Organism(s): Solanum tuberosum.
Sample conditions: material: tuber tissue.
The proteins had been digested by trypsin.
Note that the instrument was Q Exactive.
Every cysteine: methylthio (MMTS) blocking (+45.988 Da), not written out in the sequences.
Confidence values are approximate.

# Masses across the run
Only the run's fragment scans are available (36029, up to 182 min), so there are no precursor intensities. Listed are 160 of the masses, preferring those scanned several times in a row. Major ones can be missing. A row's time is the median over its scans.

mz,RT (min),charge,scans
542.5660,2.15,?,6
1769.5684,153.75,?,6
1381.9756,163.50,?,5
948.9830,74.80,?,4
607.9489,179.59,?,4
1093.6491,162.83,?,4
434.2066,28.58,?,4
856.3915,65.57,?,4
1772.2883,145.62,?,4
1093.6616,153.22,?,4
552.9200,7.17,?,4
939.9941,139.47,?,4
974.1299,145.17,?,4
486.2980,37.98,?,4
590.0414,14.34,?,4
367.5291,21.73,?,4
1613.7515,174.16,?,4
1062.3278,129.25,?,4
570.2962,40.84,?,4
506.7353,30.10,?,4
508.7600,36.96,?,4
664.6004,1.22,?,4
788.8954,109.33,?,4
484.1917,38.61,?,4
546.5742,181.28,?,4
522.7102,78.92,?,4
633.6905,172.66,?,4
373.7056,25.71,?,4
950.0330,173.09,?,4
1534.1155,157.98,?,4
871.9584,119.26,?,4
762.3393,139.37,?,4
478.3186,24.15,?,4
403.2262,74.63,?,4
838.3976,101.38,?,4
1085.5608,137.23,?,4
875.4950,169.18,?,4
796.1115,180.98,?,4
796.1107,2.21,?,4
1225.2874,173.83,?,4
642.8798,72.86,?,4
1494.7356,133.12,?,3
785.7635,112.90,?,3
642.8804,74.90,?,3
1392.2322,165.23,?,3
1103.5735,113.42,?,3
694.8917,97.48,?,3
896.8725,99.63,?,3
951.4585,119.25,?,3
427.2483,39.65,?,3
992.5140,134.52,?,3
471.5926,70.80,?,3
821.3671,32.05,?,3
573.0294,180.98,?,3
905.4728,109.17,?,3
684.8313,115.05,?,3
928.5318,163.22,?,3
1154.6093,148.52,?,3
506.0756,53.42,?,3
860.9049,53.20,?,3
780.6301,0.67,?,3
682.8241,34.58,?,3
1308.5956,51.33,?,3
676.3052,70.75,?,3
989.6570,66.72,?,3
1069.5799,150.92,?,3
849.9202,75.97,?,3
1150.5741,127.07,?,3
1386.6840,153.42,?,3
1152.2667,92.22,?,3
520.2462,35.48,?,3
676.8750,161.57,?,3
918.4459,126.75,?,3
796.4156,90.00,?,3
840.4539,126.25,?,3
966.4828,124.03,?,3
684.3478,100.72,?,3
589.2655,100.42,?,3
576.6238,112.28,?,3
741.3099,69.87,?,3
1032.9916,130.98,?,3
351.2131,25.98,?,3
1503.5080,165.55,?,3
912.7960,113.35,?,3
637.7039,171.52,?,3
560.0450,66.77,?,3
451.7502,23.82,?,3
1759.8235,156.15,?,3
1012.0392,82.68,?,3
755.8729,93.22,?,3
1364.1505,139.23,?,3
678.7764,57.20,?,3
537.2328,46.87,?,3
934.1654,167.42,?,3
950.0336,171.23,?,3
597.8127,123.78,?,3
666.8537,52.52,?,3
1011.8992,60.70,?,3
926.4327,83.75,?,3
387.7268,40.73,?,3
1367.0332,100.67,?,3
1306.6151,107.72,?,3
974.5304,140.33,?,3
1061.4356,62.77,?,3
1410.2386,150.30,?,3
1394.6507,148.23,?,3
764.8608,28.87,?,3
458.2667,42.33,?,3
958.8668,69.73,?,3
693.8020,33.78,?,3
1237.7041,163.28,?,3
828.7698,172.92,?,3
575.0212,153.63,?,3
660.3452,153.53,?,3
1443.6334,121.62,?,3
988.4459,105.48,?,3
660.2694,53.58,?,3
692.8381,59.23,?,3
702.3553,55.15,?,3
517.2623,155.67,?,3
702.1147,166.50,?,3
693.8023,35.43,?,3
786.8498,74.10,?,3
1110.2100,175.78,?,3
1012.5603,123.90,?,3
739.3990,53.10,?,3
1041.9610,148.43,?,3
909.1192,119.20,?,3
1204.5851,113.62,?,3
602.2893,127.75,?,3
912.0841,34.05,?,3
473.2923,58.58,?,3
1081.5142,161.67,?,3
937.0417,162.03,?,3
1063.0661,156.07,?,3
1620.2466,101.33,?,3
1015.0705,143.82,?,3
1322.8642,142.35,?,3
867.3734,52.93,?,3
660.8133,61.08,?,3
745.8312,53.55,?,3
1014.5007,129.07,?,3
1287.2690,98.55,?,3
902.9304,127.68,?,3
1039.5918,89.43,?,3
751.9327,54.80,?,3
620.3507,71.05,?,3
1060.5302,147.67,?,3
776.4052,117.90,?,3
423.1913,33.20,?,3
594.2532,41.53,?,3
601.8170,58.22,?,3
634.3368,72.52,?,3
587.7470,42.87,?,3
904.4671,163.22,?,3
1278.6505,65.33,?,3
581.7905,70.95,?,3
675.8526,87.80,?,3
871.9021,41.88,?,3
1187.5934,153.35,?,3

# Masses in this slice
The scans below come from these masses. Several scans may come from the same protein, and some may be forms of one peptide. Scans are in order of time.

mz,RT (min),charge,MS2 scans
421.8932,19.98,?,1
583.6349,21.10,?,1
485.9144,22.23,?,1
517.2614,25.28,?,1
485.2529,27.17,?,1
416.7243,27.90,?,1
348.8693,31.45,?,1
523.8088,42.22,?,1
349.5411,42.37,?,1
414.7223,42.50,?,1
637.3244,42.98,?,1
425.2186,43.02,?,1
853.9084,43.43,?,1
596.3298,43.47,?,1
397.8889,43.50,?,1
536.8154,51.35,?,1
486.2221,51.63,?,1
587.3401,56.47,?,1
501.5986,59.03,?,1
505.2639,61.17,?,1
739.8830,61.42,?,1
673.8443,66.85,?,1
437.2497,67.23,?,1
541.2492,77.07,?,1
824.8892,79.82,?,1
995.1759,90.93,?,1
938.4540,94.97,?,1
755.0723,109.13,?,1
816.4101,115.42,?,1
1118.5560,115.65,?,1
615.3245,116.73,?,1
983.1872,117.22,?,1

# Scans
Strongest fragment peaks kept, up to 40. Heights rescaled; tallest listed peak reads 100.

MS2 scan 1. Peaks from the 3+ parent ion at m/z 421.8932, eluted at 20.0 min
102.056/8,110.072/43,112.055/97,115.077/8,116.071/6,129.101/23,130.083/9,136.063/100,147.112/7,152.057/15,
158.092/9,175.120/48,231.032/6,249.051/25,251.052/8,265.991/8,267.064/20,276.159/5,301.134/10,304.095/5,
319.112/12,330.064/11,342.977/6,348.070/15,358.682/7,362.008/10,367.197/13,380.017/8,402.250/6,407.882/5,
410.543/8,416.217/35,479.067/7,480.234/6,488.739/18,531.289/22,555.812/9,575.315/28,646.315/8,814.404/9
Marked peaks: 175.120 -> y(1); 110.072 -> imm. H; 416.217 -> p-NH3^3; 531.289 -> y(4); 488.739 -> b(8)^2; 367.197 -> b(6)^2; 814.404 -> y(7); 158.092 -> y(1)-NH3; 646.315 -> y(5); 102.056 -> imm. E; 358.682 -> b(6)-NH3^2; 402.250 -> y(3); 276.159 -> b(2)-H2O
Proposed sequence: HRRPADENIR
Posterior probability: 99%
Not ruled out: none close
Source protein: Threonine synthase, chloroplastic (Q9MT28)

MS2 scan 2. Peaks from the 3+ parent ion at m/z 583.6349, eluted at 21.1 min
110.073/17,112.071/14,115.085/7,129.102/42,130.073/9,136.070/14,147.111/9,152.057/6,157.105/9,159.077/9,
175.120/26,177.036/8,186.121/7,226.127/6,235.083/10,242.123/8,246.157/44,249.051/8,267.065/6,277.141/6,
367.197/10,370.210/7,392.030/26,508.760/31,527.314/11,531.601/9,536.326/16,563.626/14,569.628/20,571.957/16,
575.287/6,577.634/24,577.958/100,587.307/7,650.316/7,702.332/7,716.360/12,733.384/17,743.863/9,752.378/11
Marked peaks: 577.958 -> p-NH3^3; 246.157 -> y(2); 508.760 -> y(8)^2; 175.120 -> y(1); 577.634 -> p-H2O^3; 110.073 -> imm. H; 733.384 -> b(6); 716.360 -> b(6)-NH3; 752.378 -> b(12)^2; 367.197 -> b(6)^2; 743.863 -> b(12)-NH3^2; 650.316 -> y(11)^2; 277.141 -> b(2)-NH3
Proposed sequence: HRRPADENIREEAR
Posterior probability: 90%
Not ruled out: none close
Source protein: Threonine synthase, chloroplastic (Q9MT28)

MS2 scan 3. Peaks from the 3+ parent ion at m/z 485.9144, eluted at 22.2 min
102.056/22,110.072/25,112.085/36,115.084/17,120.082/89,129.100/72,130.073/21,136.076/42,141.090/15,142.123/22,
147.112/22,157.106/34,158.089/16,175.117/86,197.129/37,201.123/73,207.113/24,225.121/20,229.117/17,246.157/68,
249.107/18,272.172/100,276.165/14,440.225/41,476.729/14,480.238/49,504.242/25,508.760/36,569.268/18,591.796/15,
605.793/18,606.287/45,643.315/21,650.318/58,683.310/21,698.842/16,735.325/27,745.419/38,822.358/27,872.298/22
Compared with scan 2, the neutral mass is about 293.16 Da lighter. Shared peaks include scan 2's y(1), y(2), y(8)^2 and y(11)^2. Moved by the same mass, divided by the ion's charge: that scan's b(6) to 440.225 (b(4) here), b(12)^2 to 605.793 (b(10)^2 here).
Marked peaks: 175.117 -> y(1); 246.157 -> y(2); 650.318 -> y(11)^2; 480.238 -> p-NH3^3; 440.225 -> b(4); 508.760 -> y(8)^2; 504.242 -> y(4); 102.056 -> imm. E; 683.310 -> b(6); 643.315 -> y(5)-NH3; 605.793 -> b(10)^2; 569.268 -> b(5)
Proposed sequence: RPADENIREEAR
Posterior probability: 99%
Not ruled out: none close
Source protein: Threonine synthase, chloroplastic (Q9MT28)

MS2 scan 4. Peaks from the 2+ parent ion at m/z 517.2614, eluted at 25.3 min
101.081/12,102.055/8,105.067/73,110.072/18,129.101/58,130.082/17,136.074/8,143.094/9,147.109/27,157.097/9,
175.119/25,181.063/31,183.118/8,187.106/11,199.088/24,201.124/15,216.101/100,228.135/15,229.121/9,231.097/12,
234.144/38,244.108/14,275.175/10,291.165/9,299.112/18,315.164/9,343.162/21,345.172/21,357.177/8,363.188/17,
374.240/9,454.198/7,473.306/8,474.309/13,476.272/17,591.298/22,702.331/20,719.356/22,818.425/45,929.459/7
Marked peaks: 216.101 -> b(2); 129.101 -> y(1)-H2O; 818.425 -> y(7); 234.144 -> y(2); 591.298 -> y(5); 719.356 -> y(6); 345.172 -> y(3)-H2O; 343.162 -> VQD internal; 702.331 -> y(6)-NH3; 476.272 -> y(4); 363.188 -> y(3); 315.164 -> b(3); 357.177 -> QDI internal; 102.055 -> imm. E; 929.459 -> y(8)-NH3
Proposed sequence: SQVQDIESK
Posterior probability: 99%
Not ruled out: none close
Source protein: WIT1/2 N-terminal helical bundle domain-containing protein (KY290_032747, A0ABQ7UEK9)

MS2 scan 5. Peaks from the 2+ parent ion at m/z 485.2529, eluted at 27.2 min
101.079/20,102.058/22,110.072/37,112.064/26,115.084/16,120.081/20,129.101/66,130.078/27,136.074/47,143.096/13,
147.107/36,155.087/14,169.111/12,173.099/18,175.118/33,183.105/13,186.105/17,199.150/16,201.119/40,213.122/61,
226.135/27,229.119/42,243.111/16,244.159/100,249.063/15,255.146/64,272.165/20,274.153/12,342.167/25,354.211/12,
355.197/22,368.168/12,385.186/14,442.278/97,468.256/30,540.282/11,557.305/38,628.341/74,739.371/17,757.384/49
Marked peaks: 628.341 -> y(6); 129.101 -> y(1)-H2O; 213.122 -> b(2); 757.384 -> y(7); 557.305 -> y(5); 468.256 -> y(4)-H2O; 342.167 -> b(3); 355.197 -> y(3)-NH3; 739.371 -> y(7)-H2O; 385.186 -> AANQ internal; 354.211 -> y(3)-H2O; 540.282 -> y(5)-NH3
Proposed sequence: [Acetyl]-AVEAANQPK
Posterior probability: 90%
Not ruled out: none close
Source protein: Eukaryotic translation initiation factor 3 subunit G (KY290_034304, A0ABQ7U399)

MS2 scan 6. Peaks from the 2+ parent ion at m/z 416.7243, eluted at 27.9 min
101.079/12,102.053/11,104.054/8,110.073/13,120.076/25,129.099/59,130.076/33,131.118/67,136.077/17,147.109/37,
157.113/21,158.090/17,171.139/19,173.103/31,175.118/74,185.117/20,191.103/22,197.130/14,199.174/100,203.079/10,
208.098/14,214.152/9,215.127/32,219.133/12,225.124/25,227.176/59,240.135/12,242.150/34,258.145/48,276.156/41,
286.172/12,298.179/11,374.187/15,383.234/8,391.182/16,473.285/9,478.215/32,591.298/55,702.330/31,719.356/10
Marked peaks: 591.298 -> y(5); 258.145 -> y(2)-H2O; 276.156 -> y(2); 242.150 -> b(2); 478.215 -> y(4); 702.330 -> y(6)-NH3; 225.124 -> b(2)-NH3; 391.182 -> y(3); 102.053 -> imm. E; 719.356 -> y(6); 214.152 -> a(2)
Proposed sequence: LQLSDEK
Posterior probability: 95%
Not ruled out: none close
Source protein: WIT1/2 N-terminal helical bundle domain-containing protein (KY290_032747, A0ABQ7UEK9)

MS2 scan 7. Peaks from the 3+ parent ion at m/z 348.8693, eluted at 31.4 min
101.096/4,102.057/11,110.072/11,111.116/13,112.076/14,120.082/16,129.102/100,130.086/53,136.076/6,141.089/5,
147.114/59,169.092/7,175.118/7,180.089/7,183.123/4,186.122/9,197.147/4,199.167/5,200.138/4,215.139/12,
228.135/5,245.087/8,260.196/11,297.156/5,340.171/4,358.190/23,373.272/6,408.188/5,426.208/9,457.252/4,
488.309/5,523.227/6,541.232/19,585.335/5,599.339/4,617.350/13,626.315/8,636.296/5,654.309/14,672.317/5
Marked peaks: 129.102 -> y(1)-H2O; 147.114 -> y(1); 130.086 -> y(1)-NH3; 654.309 -> b(6)-H2O; 617.350 -> y(5); 215.139 -> a(2); 260.196 -> y(2); 672.317 -> b(6); 488.309 -> y(4); 599.339 -> y(5)-H2O; 457.252 -> y(8)-H2O^2
Proposed sequence: IEGKEDLIK
Posterior probability: 95%
Not ruled out: none close
Source protein: WIT1/2 N-terminal helical bundle domain-containing protein (KY290_032747, A0ABQ7UEK9)

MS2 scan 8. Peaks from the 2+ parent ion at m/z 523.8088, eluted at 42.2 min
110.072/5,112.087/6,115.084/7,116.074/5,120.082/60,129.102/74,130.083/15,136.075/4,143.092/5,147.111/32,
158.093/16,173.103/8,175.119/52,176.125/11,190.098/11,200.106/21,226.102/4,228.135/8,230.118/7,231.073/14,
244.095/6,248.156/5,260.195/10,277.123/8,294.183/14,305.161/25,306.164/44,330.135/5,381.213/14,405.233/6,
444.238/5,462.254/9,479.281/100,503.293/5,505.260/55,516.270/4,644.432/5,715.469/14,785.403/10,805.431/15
Marked peaks: 129.102 -> y(1)-H2O; 147.111 -> y(1); 805.431 -> y(7); 248.156 -> y(2)
Proposed sequence: LKDELSLTK
Posterior probability: 90%
Not ruled out: none close
Source protein: WIT1/2 N-terminal helical bundle domain-containing protein (KY290_032747, A0ABQ7UEK9)

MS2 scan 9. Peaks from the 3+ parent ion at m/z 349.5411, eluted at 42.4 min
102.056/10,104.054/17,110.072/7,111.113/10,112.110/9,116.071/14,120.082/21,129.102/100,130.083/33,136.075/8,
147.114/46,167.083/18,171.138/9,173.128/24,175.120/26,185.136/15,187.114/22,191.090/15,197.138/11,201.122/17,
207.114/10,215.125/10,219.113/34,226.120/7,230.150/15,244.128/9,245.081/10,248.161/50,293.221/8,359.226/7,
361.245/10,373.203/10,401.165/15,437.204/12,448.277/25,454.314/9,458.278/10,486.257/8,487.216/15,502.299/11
Marked peaks: 129.102 -> y(1)-H2O; 248.161 -> y(2); 147.114 -> y(1); 448.277 -> y(4); 230.150 -> y(2)-H2O; 116.071 -> y(2)-NH3^2; 361.245 -> y(3); 102.056 -> imm. E; 486.257 -> b(4)
Proposed sequence: LKDELSLTK
Posterior probability: 99%
Not ruled out: none close
Source protein: WIT1/2 N-terminal helical bundle domain-containing protein (KY290_032747, A0ABQ7UEK9)

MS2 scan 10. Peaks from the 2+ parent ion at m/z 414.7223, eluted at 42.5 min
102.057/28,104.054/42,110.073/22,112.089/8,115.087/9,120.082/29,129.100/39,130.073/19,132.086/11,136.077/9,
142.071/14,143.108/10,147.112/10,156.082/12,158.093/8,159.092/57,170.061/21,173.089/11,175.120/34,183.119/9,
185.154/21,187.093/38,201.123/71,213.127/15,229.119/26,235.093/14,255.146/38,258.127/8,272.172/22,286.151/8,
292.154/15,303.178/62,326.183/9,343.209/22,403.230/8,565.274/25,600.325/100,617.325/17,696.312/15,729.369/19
Marked peaks: 600.325 -> y(5); 201.123 -> a(2); 159.092 -> imm. W; 255.146 -> y(2)-NH3; 175.120 -> y(1); 102.057 -> imm. E; 229.119 -> b(2); 272.172 -> y(2); 343.209 -> y(3); 729.369 -> y(6); 292.154 -> y(5)-NH3^2; 326.183 -> y(3)-NH3; 158.093 -> y(1)-NH3; 112.089 -> imm. R-NH3
Proposed sequence: VEWAAPR
Posterior probability: 98%
Not ruled out: none close
Source protein: Eukaryotic translation initiation factor 3 subunit G (KY290_034304, A0ABQ7U399)

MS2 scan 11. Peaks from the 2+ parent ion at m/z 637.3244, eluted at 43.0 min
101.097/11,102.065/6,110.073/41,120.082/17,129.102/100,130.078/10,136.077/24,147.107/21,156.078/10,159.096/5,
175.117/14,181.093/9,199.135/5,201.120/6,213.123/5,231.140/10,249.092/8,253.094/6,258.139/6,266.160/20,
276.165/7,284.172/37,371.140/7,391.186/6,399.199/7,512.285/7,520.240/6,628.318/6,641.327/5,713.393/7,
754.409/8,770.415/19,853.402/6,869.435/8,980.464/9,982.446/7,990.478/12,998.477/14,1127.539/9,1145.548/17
Marked peaks: 129.102 -> y(1)-H2O; 110.073 -> imm. H; 284.172 -> y(2); 266.160 -> y(2)-H2O; 120.082 -> imm. F; 1145.548 -> y(9); 998.477 -> y(8); 990.478 -> b(8); 1127.539 -> b(9); 980.464 -> y(8)-H2O; 754.409 -> y(6); 869.435 -> y(7); 512.285 -> y(4); 399.199 -> y(3); 628.318 -> p-H2O^2; 520.240 -> b(4); 641.327 -> y(5)
Proposed sequence: KFEDLELDHK
Posterior probability: 99%
Not ruled out: none close
Source protein: WIT1/2 N-terminal helical bundle domain-containing protein (KY290_032747, A0ABQ7UEK9)

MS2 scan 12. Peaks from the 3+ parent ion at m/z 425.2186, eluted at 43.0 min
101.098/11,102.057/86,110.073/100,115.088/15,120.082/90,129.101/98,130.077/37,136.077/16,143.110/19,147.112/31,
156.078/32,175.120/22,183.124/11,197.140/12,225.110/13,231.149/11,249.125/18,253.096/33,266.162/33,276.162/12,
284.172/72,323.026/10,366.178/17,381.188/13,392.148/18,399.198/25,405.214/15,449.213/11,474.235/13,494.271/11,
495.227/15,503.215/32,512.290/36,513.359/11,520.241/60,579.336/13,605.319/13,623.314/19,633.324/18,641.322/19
Same neutral mass as scan 11, in a different charge state and at about the same time. Shared peaks include that scan's b(4), y(2), y(3) and y(5).
Marked peaks: 110.073 -> imm. H; 129.101 -> y(1)-H2O; 120.082 -> imm. F; 102.057 -> imm. E; 284.172 -> y(2); 520.241 -> b(4); 130.077 -> b(2)-NH3^2; 266.162 -> y(2)-H2O; 503.215 -> b(4)-NH3; 147.112 -> y(1); 399.198 -> y(3); 623.314 -> y(5)-H2O; 641.322 -> y(5); 633.324 -> b(5); 392.148 -> FED internal; 366.178 -> LDH internal; 405.214 -> b(3); 381.188 -> y(3)-H2O; 494.271 -> y(4)-H2O
Proposed sequence: KFEDLELDHK
Posterior probability: 99%
Not ruled out: none close
Source protein: WIT1/2 N-terminal helical bundle domain-containing protein (KY290_032747, A0ABQ7UEK9)

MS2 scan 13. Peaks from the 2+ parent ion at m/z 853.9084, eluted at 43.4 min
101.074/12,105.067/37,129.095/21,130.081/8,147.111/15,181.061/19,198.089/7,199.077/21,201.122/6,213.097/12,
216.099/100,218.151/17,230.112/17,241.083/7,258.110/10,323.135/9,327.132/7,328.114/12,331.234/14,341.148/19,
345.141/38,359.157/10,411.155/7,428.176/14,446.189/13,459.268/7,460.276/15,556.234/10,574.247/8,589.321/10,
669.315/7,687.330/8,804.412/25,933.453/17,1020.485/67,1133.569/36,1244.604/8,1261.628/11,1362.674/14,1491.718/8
Marked peaks: 216.099 -> b(2); 1020.485 -> y(9); 345.141 -> b(3); 1133.569 -> y(10); 804.412 -> y(7); 341.148 -> QET-H2O internal; 230.112 -> TQ internal; 218.151 -> y(2); 933.453 -> y(8); 147.111 -> y(1); 460.276 -> y(4); 331.234 -> y(3); 1362.674 -> y(12); 428.176 -> b(4)-H2O; 446.189 -> b(4); 328.114 -> b(3)-NH3; 1261.628 -> y(11); 258.110 -> QE internal; 556.234 -> b(5)-H2O; 359.157 -> QET internal; 589.321 -> y(5); 1244.604 -> y(11)-NH3; 687.330 -> b(6); 1491.718 -> y(13); 574.247 -> b(5); 327.132 -> b(3)-H2O; 198.089 -> b(2)-H2O; 669.315 -> b(6)-H2O; 201.122 -> y(2)-NH3
Proposed sequence: SQETQLSESQEELAK
Posterior probability: 99%
Not ruled out: none close
Source protein: WIT1/2 N-terminal helical bundle domain-containing protein (KY290_032747, A0ABQ7UEK9)

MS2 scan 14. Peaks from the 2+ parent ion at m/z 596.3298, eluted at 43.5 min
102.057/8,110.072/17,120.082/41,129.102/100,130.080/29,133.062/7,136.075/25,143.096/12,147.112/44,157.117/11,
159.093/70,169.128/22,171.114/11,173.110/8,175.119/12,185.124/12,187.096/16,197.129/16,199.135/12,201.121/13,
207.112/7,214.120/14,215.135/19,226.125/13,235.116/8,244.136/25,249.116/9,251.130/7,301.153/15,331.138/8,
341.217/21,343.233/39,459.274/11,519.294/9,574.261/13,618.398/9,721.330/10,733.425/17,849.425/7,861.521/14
Marked peaks: 129.102 -> y(1)-H2O; 159.093 -> imm. W; 147.112 -> y(1); 120.082 -> imm. F; 343.233 -> y(3); 733.425 -> y(6); 861.521 -> y(7); 574.261 -> b(5); 721.330 -> b(6); 519.294 -> KDFK internal; 618.398 -> y(5); 331.138 -> b(3); 849.425 -> b(7)
Proposed sequence: SGWKDFKPVK
Posterior probability: 99%
Not ruled out: none close
Source protein: Threonine synthase, chloroplastic (Q9MT28)

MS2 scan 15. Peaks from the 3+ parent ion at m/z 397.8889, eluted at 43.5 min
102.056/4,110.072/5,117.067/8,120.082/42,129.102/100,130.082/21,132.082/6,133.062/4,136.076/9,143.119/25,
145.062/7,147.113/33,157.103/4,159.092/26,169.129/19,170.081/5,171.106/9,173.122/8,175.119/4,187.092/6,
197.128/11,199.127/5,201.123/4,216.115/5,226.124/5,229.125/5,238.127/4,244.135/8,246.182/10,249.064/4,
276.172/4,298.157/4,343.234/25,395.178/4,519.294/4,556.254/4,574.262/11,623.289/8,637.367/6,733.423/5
The same neutral mass as scan 14, in a different charge state and at about the same time. Recurring here: that scan's b(5), y(1), y(3) and y(6).
Marked peaks: 129.102 -> y(1)-H2O; 120.082 -> imm. F; 147.113 -> y(1); 159.092 -> imm. W; 343.234 -> y(3); 574.262 -> b(5); 246.182 -> y(2); 117.067 -> a(2); 145.062 -> b(2); 733.423 -> y(6); 519.294 -> KDFK internal; 556.254 -> b(5)-H2O
Proposed sequence: SGWKDFKPVK
Posterior probability: 99%
Not ruled out: none close
Source protein: Threonine synthase, chloroplastic (Q9MT28)

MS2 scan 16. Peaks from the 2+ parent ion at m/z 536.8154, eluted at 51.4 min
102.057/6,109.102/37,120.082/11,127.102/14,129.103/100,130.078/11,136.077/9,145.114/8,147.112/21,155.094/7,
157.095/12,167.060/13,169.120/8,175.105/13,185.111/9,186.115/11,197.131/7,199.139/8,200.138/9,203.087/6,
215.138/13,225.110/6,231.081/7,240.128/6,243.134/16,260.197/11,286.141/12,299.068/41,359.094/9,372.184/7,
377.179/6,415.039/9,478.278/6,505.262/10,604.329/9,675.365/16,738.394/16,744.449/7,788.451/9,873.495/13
Marked peaks: 129.103 -> y(1)-H2O; 147.112 -> y(1); 873.495 -> y(7); 260.197 -> y(2); 200.138 -> b(2); 744.449 -> y(6)
Proposed sequence: AKELELELK
Posterior probability: 90%
Not ruled out: none close
Source protein: WIT1/2 N-terminal helical bundle domain-containing protein (KY290_032747, A0ABQ7UEK9)
Another precursor seems to contribute: GDILAVGATEK, charge 2, m/z 537.30; its peaks: 286.141 -> b(3); 505.262 -> y(5); 604.329 -> y(6); 675.365 -> y(7); 788.451 -> y(8)

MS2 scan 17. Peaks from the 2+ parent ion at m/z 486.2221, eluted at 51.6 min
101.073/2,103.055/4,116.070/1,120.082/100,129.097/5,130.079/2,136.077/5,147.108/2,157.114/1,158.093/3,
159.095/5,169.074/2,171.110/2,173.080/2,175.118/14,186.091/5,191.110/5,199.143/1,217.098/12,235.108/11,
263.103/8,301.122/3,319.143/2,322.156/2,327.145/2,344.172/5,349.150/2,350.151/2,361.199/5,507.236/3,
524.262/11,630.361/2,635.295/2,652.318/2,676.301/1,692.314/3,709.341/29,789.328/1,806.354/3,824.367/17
Marked peaks: 120.082 -> imm. F; 709.341 -> y(5); 824.367 -> y(6); 175.118 -> y(1); 235.108 -> a(2); 524.262 -> y(3); 263.103 -> b(2); 361.199 -> y(2); 344.172 -> y(2)-NH3; 136.077 -> imm. Y; 507.236 -> y(3)-NH3; 806.354 -> y(6)-H2O; 692.314 -> y(5)-NH3; 158.093 -> y(1)-NH3; 350.151 -> YW internal; 652.318 -> y(4); 322.156 -> YW-CO internal; 349.150 -> GQY internal; 635.295 -> y(4)-NH3
Proposed sequence: FDGQYWR
Posterior probability: 99%
Not ruled out: none close
Source protein: Threonine synthase, chloroplastic (Q9MT28)

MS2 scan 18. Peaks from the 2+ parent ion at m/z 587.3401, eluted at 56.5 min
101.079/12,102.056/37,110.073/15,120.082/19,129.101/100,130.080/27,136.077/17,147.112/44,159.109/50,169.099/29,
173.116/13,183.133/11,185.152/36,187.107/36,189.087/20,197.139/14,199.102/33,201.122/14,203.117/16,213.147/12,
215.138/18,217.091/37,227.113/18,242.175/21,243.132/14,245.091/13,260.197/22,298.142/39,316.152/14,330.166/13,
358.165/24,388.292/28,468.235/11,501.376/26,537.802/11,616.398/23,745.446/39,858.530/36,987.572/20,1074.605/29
Marked peaks: 129.101 -> y(1)-H2O; 147.112 -> y(1); 298.142 -> b(3)-H2O; 745.446 -> y(6); 102.056 -> imm. E; 858.530 -> y(7); 187.107 -> b(2); 1074.605 -> y(9); 169.099 -> b(2)-H2O; 388.292 -> y(3); 501.376 -> y(4); 616.398 -> y(5); 260.197 -> y(2); 987.572 -> y(8); 316.152 -> b(3); 330.166 -> SEL internal; 537.802 -> y(9)^2
Proposed sequence: VSELEDIKLK
Posterior probability: 99%
Not ruled out: none close
Source protein: WIT1/2 N-terminal helical bundle domain-containing protein (KY290_032747, A0ABQ7UEK9)

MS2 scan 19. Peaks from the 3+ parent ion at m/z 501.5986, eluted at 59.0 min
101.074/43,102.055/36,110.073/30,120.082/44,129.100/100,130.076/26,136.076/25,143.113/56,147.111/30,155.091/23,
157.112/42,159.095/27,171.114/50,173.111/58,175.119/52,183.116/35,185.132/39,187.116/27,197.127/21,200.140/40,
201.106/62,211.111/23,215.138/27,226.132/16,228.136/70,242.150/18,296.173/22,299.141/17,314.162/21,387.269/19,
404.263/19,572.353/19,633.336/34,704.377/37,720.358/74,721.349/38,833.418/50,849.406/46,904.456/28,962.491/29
Marked peaks: 720.358 -> y(6); 228.136 -> b(2); 175.119 -> y(1); 849.406 -> y(7); 200.140 -> a(2); 102.055 -> imm. E; 633.336 -> y(5); 962.491 -> y(8); 211.111 -> b(2)-NH3; 404.263 -> y(3)
Proposed sequence: INLAELESNDTKR
Posterior probability: 99%
Not ruled out: none close
Source protein: WIT1/2 N-terminal helical bundle domain-containing protein (KY290_032747, A0ABQ7UEK9)

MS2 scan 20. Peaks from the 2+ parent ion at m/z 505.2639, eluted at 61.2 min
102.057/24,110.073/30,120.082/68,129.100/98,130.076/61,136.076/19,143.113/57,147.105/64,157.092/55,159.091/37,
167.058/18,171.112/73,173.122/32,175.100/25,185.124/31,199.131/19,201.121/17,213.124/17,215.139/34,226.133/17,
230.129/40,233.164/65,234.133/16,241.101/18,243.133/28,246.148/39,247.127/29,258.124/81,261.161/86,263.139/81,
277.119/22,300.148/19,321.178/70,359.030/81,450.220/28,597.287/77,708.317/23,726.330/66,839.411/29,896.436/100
Marked peaks: 896.436 -> y(8); 597.287 -> y(5); 171.112 -> b(2); 321.178 -> y(3); 120.082 -> imm. F; 726.330 -> y(6); 839.411 -> y(7); 450.220 -> y(4); 708.317 -> y(6)-H2O
Proposed sequence: LGLEFESSK
Posterior probability: 99%
Not ruled out: none close
Source protein: WIT1/2 N-terminal helical bundle domain-containing protein (KY290_032747, A0ABQ7UEK9)

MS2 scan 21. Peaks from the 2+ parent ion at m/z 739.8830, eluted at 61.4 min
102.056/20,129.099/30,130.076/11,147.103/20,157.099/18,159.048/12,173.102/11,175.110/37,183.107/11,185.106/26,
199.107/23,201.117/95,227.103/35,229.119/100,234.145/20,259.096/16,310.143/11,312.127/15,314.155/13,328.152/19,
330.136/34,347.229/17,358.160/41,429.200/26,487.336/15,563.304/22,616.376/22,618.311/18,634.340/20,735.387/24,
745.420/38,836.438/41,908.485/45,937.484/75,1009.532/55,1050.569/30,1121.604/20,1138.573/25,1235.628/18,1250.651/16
Marked peaks: 229.119 -> b(2); 937.484 -> y(9); 358.160 -> b(3); 836.438 -> y(8); 1050.569 -> y(10); 429.200 -> b(4); 735.387 -> y(7); 563.304 -> y(5); 102.056 -> imm. E; 234.145 -> y(2); 1121.604 -> y(11); 634.340 -> y(6); 347.229 -> y(3); 1250.651 -> y(12)
Proposed sequence: VEEALTTTASELSK
Posterior probability: 99%
Not ruled out: none close
Source protein: WIT1/2 N-terminal helical bundle domain-containing protein (KY290_032747, A0ABQ7UEK9)

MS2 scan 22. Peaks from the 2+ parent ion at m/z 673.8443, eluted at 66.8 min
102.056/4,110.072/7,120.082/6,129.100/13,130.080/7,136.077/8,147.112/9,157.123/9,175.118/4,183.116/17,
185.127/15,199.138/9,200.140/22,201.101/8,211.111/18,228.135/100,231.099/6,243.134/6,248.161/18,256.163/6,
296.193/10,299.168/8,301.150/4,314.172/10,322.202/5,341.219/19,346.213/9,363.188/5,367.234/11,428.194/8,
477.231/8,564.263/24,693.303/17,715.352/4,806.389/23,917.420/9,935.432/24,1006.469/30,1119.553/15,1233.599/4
Relative to scan 19, the neutral mass is about 156.10 Da lighter. The peaks in common include scan 19's b(2). Moved by the same mass: scan 19's y(3) to 248.161 (y(2) here), y(5) to 477.231 (y(4) here), y(6) to 564.263 (y(5) here), y(7) to 693.303 (y(6) here), y(8) to 806.389 (y(7) here).
Marked peaks: 228.135 -> b(2); 1006.469 -> y(9); 564.263 -> y(5); 935.432 -> y(8); 806.389 -> y(7); 200.140 -> a(2); 341.219 -> b(3); 211.111 -> b(2)-NH3; 248.161 -> y(2); 693.303 -> y(6); 185.127 -> LA internal; 1119.553 -> y(10); 314.172 -> LAE internal; 147.112 -> y(1); 917.420 -> y(8)-H2O; 477.231 -> y(4); 243.134 -> EL internal; 363.188 -> y(3); 1233.599 -> y(11); 102.056 -> imm. E
Proposed sequence: INLAELESNDTK
Posterior probability: 99%
Not ruled out: none close
Source protein: WIT1/2 N-terminal helical bundle domain-containing protein (KY290_032747, A0ABQ7UEK9)

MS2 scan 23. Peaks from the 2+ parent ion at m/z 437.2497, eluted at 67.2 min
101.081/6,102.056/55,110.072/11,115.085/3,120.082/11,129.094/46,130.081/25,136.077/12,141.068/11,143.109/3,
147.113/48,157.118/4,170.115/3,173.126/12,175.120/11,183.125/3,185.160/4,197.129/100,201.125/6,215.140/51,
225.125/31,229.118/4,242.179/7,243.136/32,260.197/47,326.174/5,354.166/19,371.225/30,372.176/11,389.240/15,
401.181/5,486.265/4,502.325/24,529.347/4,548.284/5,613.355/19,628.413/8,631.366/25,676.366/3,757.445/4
Marked peaks: 102.056 -> a(1); 215.140 -> a(2); 147.113 -> y(1); 260.197 -> y(2); 243.136 -> b(2); 225.125 -> b(2)-H2O; 371.225 -> y(3)-H2O; 631.366 -> y(5); 502.325 -> y(4); 613.355 -> y(5)-H2O; 354.166 -> b(3)-H2O; 389.240 -> y(3); 372.176 -> b(3)
Proposed sequence: ELELELK
Posterior probability: 98%
Not ruled out: none close
Source protein: WIT1/2 N-terminal helical bundle domain-containing protein (KY290_032747, A0ABQ7UEK9)

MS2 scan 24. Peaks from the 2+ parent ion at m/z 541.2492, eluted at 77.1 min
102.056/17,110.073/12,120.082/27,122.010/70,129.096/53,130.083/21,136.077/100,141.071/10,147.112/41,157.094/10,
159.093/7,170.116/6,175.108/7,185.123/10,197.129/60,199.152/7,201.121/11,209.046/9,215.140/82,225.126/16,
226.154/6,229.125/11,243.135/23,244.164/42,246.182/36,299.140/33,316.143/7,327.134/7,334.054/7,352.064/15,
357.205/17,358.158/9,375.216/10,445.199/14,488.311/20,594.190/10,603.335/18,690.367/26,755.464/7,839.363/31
Marked peaks: 215.140 -> a(2); 147.112 -> y(1); 246.182 -> y(2); 839.363 -> y(7); 690.367 -> y(6); 243.135 -> b(2); 488.311 -> y(4); 603.335 -> y(5); 102.056 -> a(1); 225.126 -> b(2)-H2O; 352.064 -> CSD internal; 594.190 -> b(5); 358.158 -> DLE internal; 334.054 -> CSD-H2O internal
Proposed sequence: ELCSDLEVK
Posterior probability: 99%
Not ruled out: none close
Source protein: WIT1/2 N-terminal helical bundle domain-containing protein (KY290_032747, A0ABQ7UEK9)

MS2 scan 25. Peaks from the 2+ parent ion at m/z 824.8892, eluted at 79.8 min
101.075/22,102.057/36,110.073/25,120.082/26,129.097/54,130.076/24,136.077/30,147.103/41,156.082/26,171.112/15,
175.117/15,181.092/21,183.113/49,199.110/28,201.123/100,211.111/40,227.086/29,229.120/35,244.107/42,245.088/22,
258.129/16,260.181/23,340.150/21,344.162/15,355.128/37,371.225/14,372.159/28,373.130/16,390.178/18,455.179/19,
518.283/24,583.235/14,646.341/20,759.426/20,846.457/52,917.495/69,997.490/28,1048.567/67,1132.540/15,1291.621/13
Marked peaks: 201.123 -> a(2); 917.495 -> y(8); 846.457 -> y(7); 211.111 -> b(2)-H2O; 102.057 -> a(1); 229.120 -> b(2); 518.283 -> y(4); 340.150 -> b(3)-H2O; 759.426 -> y(6); 646.341 -> y(5); 455.179 -> b(4)-H2O; 371.225 -> y(3)-H2O; 583.235 -> b(5)-H2O; 1291.621 -> y(11)
Proposed sequence: EVEDQMASLQEELK
Posterior probability: 99%
Not ruled out: none close
Source protein: WIT1/2 N-terminal helical bundle domain-containing protein (KY290_032747, A0ABQ7UEK9)

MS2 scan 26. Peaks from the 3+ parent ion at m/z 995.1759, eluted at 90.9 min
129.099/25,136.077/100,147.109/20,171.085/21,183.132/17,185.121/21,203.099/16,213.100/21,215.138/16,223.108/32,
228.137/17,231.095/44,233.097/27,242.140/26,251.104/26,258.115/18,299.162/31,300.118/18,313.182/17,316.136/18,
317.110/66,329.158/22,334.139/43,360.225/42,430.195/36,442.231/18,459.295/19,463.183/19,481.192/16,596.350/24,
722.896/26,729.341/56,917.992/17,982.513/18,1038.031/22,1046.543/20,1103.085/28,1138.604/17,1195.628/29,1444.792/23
Marked peaks: 136.077 -> imm. Y; 231.095 -> TE internal; 334.139 -> b(3)-H2O; 360.225 -> y(3); 223.108 -> a(2); 1195.628 -> y(21)^2; 1103.085 -> y(19)^2; 251.104 -> b(2); 596.350 -> y(5); 1038.031 -> y(18)-NH3^2; 1046.543 -> y(18)^2; 459.295 -> y(4); 463.183 -> b(4)-H2O; 982.513 -> y(17)^2; 442.231 -> ALQE internal; 228.137 -> LN internal; 1138.604 -> y(20)^2; 917.992 -> y(16)^2; 481.192 -> b(4)
Proposed sequence: YSTELNALQEALQAQELNNKEHVNVK
Posterior probability: 90%
Not ruled out: none close
Source protein: WIT1/2 N-terminal helical bundle domain-containing protein (KY290_032747, A0ABQ7UEK9)

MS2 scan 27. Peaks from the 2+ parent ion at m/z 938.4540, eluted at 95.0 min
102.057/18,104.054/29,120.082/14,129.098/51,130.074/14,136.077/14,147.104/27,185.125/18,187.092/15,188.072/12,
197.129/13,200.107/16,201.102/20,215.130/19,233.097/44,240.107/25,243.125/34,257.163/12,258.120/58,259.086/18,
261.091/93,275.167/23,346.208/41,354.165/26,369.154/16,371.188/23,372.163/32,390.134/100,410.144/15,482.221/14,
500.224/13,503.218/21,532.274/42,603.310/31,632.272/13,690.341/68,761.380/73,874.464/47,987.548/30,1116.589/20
Marked peaks: 390.134 -> b(3); 261.091 -> b(2); 761.380 -> y(8); 690.341 -> y(7); 874.464 -> y(9); 233.097 -> a(2); 532.274 -> y(5); 346.208 -> y(3); 603.310 -> y(6); 987.548 -> y(10); 104.054 -> imm. M; 503.218 -> b(4); 1116.589 -> y(11); 102.057 -> imm. E; 257.163 -> y(2)-H2O
Proposed sequence: MEELEQELLASAGEAQK
Posterior probability: 99%
Not ruled out: none close
Source protein: WIT1/2 N-terminal helical bundle domain-containing protein (KY290_032747, A0ABQ7UEK9)

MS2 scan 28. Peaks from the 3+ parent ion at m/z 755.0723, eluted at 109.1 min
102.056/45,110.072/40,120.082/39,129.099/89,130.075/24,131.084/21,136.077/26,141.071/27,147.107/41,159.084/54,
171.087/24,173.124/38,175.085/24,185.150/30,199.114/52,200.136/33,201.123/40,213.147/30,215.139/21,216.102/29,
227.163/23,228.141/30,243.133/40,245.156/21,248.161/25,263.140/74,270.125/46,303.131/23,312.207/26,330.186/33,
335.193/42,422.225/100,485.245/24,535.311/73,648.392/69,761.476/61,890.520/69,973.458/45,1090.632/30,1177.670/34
Marked peaks: 422.225 -> y(4); 535.311 -> y(5); 648.392 -> y(6); 890.520 -> y(8); 761.476 -> y(7); 102.056 -> imm. E; 973.458 -> b(9); 335.193 -> y(3); 1177.670 -> y(11); 1090.632 -> y(10); 248.161 -> y(2); 131.084 -> a(2)
Proposed sequence: ASESQVKENISSLELLISSTK
Posterior probability: 99%
Not ruled out: none close
Source protein: WIT1/2 N-terminal helical bundle domain-containing protein (KY290_032747, A0ABQ7UEK9)

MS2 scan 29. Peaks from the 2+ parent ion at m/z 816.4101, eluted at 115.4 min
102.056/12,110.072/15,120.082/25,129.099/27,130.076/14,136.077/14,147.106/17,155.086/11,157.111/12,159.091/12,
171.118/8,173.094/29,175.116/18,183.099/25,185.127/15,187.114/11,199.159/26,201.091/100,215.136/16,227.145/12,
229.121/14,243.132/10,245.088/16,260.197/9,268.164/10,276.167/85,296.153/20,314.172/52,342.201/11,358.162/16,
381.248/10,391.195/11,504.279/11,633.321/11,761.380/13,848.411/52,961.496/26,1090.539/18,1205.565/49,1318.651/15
Marked peaks: 276.167 -> y(2); 314.172 -> b(3); 848.411 -> y(7); 1205.565 -> y(10); 173.094 -> a(2); 961.496 -> y(8); 175.116 -> y(1); 1090.539 -> y(9); 358.162 -> IDE internal; 185.127 -> AL internal; 1318.651 -> y(11); 229.121 -> ID internal; 761.380 -> y(6); 102.056 -> a(1); 391.195 -> y(3); 504.279 -> y(4); 342.201 -> LID internal; 633.321 -> y(5); 243.132 -> EL internal
Proposed sequence: EALIDELSQELDTR
Posterior probability: 99%
Not ruled out: none close
Source protein: WIT1/2 N-terminal helical bundle domain-containing protein (KY290_032747, A0ABQ7UEK9)

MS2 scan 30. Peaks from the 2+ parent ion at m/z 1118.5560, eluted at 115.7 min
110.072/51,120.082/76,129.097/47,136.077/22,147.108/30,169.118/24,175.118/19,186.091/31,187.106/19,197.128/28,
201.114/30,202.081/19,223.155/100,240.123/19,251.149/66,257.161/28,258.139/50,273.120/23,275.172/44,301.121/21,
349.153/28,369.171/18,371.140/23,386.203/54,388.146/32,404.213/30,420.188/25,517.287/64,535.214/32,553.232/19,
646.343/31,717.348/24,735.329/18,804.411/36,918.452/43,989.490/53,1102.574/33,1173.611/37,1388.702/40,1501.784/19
Marked peaks: 120.082 -> imm. F; 386.203 -> y(3)-H2O; 989.490 -> y(9); 275.172 -> y(2); 918.452 -> y(8); 1388.702 -> y(13); 1173.611 -> y(11); 804.411 -> y(7); 1102.574 -> y(10); 388.146 -> SNAD internal; 535.214 -> b(5); 646.343 -> y(5); 404.213 -> y(3); 349.153 -> b(3); 257.161 -> y(2)-H2O; 420.188 -> b(4); 273.120 -> SNA internal; 202.081 -> SN internal; 1501.784 -> y(14); 735.329 -> b(7)
Proposed sequence: FSNADSLLSQALANSAELEQK
Posterior probability: 99%
Not ruled out: none close
Source protein: WIT1/2 N-terminal helical bundle domain-containing protein (KY290_032747, A0ABQ7UEK9)

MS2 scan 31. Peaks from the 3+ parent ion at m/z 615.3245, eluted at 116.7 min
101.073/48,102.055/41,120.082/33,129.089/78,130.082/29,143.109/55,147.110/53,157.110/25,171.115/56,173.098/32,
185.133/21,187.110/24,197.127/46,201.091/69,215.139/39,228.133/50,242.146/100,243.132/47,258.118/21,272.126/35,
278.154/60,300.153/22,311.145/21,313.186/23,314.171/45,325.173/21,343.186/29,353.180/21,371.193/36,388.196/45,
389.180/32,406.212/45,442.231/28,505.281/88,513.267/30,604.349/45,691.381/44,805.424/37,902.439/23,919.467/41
Marked peaks: 505.281 -> y(4); 278.154 -> y(2); 147.110 -> y(1); 228.133 -> LN internal; 101.073 -> a(2); 243.132 -> LE internal; 314.171 -> ALE internal; 604.349 -> y(5); 406.212 -> y(3); 691.381 -> y(6); 919.467 -> y(8); 102.055 -> imm. E; 215.139 -> LE-CO internal; 805.424 -> y(7); 371.193 -> b(4); 272.126 -> EAA internal; 513.267 -> b(6); 442.231 -> b(5); 187.110 -> SV internal; 902.439 -> y(8)-NH3; 313.186 -> AAVA internal; 353.180 -> b(4)-H2O
Proposed sequence: GALEAAVAELNNSVVQMK
Posterior probability: 99%
Not ruled out: none close
Source protein: WIT1/2 N-terminal helical bundle domain-containing protein (KY290_032747, A0ABQ7UEK9)

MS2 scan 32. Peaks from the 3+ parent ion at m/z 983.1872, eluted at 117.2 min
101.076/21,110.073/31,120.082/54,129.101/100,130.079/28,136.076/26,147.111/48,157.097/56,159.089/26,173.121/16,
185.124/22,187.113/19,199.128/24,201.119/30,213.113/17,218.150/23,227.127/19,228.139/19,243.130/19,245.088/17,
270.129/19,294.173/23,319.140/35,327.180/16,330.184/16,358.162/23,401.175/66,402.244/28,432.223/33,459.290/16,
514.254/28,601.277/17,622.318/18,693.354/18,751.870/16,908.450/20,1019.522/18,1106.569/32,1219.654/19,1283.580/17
Marked peaks: 129.101 -> y(1)-H2O; 147.111 -> y(1); 1106.569 -> y(10); 218.150 -> y(2); 1219.654 -> y(11); 751.870 -> b(14)^2; 459.290 -> y(4)
Proposed sequence: ASESQVKENISSLELLISSTKEDLQAK
Posterior probability: 90%
Not ruled out: none close
Source protein: WIT1/2 N-terminal helical bundle domain-containing protein (KY290_032747, A0ABQ7UEK9)

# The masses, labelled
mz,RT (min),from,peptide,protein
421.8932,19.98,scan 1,HRRPADENIR,"Threonine synthase, chloroplastic (Q9MT28)"
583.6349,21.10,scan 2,HRRPADENIREEAR,"Threonine synthase, chloroplastic (Q9MT28)"
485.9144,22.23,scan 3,RPADENIREEAR,"Threonine synthase, chloroplastic (Q9MT28)"
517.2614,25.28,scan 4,SQVQDIESK,WIT1/2 N-terminal helical bundle domain-containing protein (A0ABQ7UEK9)
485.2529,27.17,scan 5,[Acetyl]-AVEAANQPK,Eukaryotic translation initiation factor 3 subunit G (A0ABQ7U399)
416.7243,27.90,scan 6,LQLSDEK,WIT1/2 N-terminal helical bundle domain-containing protein (A0ABQ7UEK9)
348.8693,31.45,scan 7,IEGKEDLIK,WIT1/2 N-terminal helical bundle domain-containing protein (A0ABQ7UEK9)
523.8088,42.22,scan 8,LKDELSLTK,WIT1/2 N-terminal helical bundle domain-containing protein (A0ABQ7UEK9)
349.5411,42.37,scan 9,LKDELSLTK,WIT1/2 N-terminal helical bundle domain-containing protein (A0ABQ7UEK9)
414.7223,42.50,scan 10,VEWAAPR,Eukaryotic translation initiation factor 3 subunit G (A0ABQ7U399)
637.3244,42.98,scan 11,KFEDLELDHK,WIT1/2 N-terminal helical bundle domain-containing protein (A0ABQ7UEK9)
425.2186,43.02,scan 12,KFEDLELDHK,WIT1/2 N-terminal helical bundle domain-containing protein (A0ABQ7UEK9)
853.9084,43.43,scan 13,SQETQLSESQEELAK,WIT1/2 N-terminal helical bundle domain-containing protein (A0ABQ7UEK9)
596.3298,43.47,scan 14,SGWKDFKPVK,"Threonine synthase, chloroplastic (Q9MT28)"
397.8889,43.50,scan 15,SGWKDFKPVK,"Threonine synthase, chloroplastic (Q9MT28)"
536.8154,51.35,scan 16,AKELELELK,WIT1/2 N-terminal helical bundle domain-containing protein (A0ABQ7UEK9)
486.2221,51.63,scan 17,FDGQYWR,"Threonine synthase, chloroplastic (Q9MT28)"
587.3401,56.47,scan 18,VSELEDIKLK,WIT1/2 N-terminal helical bundle domain-containing protein (A0ABQ7UEK9)
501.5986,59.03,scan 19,INLAELESNDTKR,WIT1/2 N-terminal helical bundle domain-containing protein (A0ABQ7UEK9)
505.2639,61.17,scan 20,LGLEFESSK,WIT1/2 N-terminal helical bundle domain-containing protein (A0ABQ7UEK9)
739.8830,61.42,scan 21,VEEALTTTASELSK,WIT1/2 N-terminal helical bundle domain-containing protein (A0ABQ7UEK9)
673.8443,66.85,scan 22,INLAELESNDTK,WIT1/2 N-terminal helical bundle domain-containing protein (A0ABQ7UEK9)
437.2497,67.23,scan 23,ELELELK,WIT1/2 N-terminal helical bundle domain-containing protein (A0ABQ7UEK9)
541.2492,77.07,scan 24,ELCSDLEVK,WIT1/2 N-terminal helical bundle domain-containing protein (A0ABQ7UEK9)
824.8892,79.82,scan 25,EVEDQMASLQEELK,WIT1/2 N-terminal helical bundle domain-containing protein (A0ABQ7UEK9)
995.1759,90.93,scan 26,YSTELNALQEALQAQELNNKEHVNVK,WIT1/2 N-terminal helical bundle domain-containing protein (A0ABQ7UEK9)
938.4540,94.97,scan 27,MEELEQELLASAGEAQK,WIT1/2 N-terminal helical bundle domain-containing protein (A0ABQ7UEK9)
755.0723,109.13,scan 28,ASESQVKENISSLELLISSTK,WIT1/2 N-terminal helical bundle domain-containing protein (A0ABQ7UEK9)
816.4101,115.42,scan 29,EALIDELSQELDTR,WIT1/2 N-terminal helical bundle domain-containing protein (A0ABQ7UEK9)
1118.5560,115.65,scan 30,FSNADSLLSQALANSAELEQK,WIT1/2 N-terminal helical bundle domain-containing protein (A0ABQ7UEK9)
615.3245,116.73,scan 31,GALEAAVAELNNSVVQMK,WIT1/2 N-terminal helical bundle domain-containing protein (A0ABQ7UEK9)
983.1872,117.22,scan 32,ASESQVKENISSLELLISSTKEDLQAK,WIT1/2 N-terminal helical bundle domain-containing protein (A0ABQ7UEK9)

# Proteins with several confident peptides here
- Scans 1, 2, 3, 14, 15 and 17: 5 peptides of Threonine synthase, chloroplastic (Q9MT28). These scans cover residues 51-64, 116-122 and 372-381 of its 519 residues.
- Scans 4, 6, 7, 8, 9, 11, 12, 13, 16, 18, 19, 20, 21, 22, 23, 24, 25, 26, 27, 28, 29, 30, 31 and 32: 22 peptides of WIT1/2 N-terminal helical bundle domain-containing protein (KY290_032747, A0ABQ7UEK9). These scans cover residues 19-27, 98-106, 122-130, 139-148, 161-186, 192-200, 203-219, 254-267, 279-292, 302-310, 315-328, 330-366, 383-397, 403-457 and 521-533 of its 1511 residues.
- Scans 5 and 10: 2 peptides of Eukaryotic translation initiation factor 3 subunit G (KY290_034304, A0ABQ7U399). These scans cover residues 2-10 and 287-293 of its 295 residues.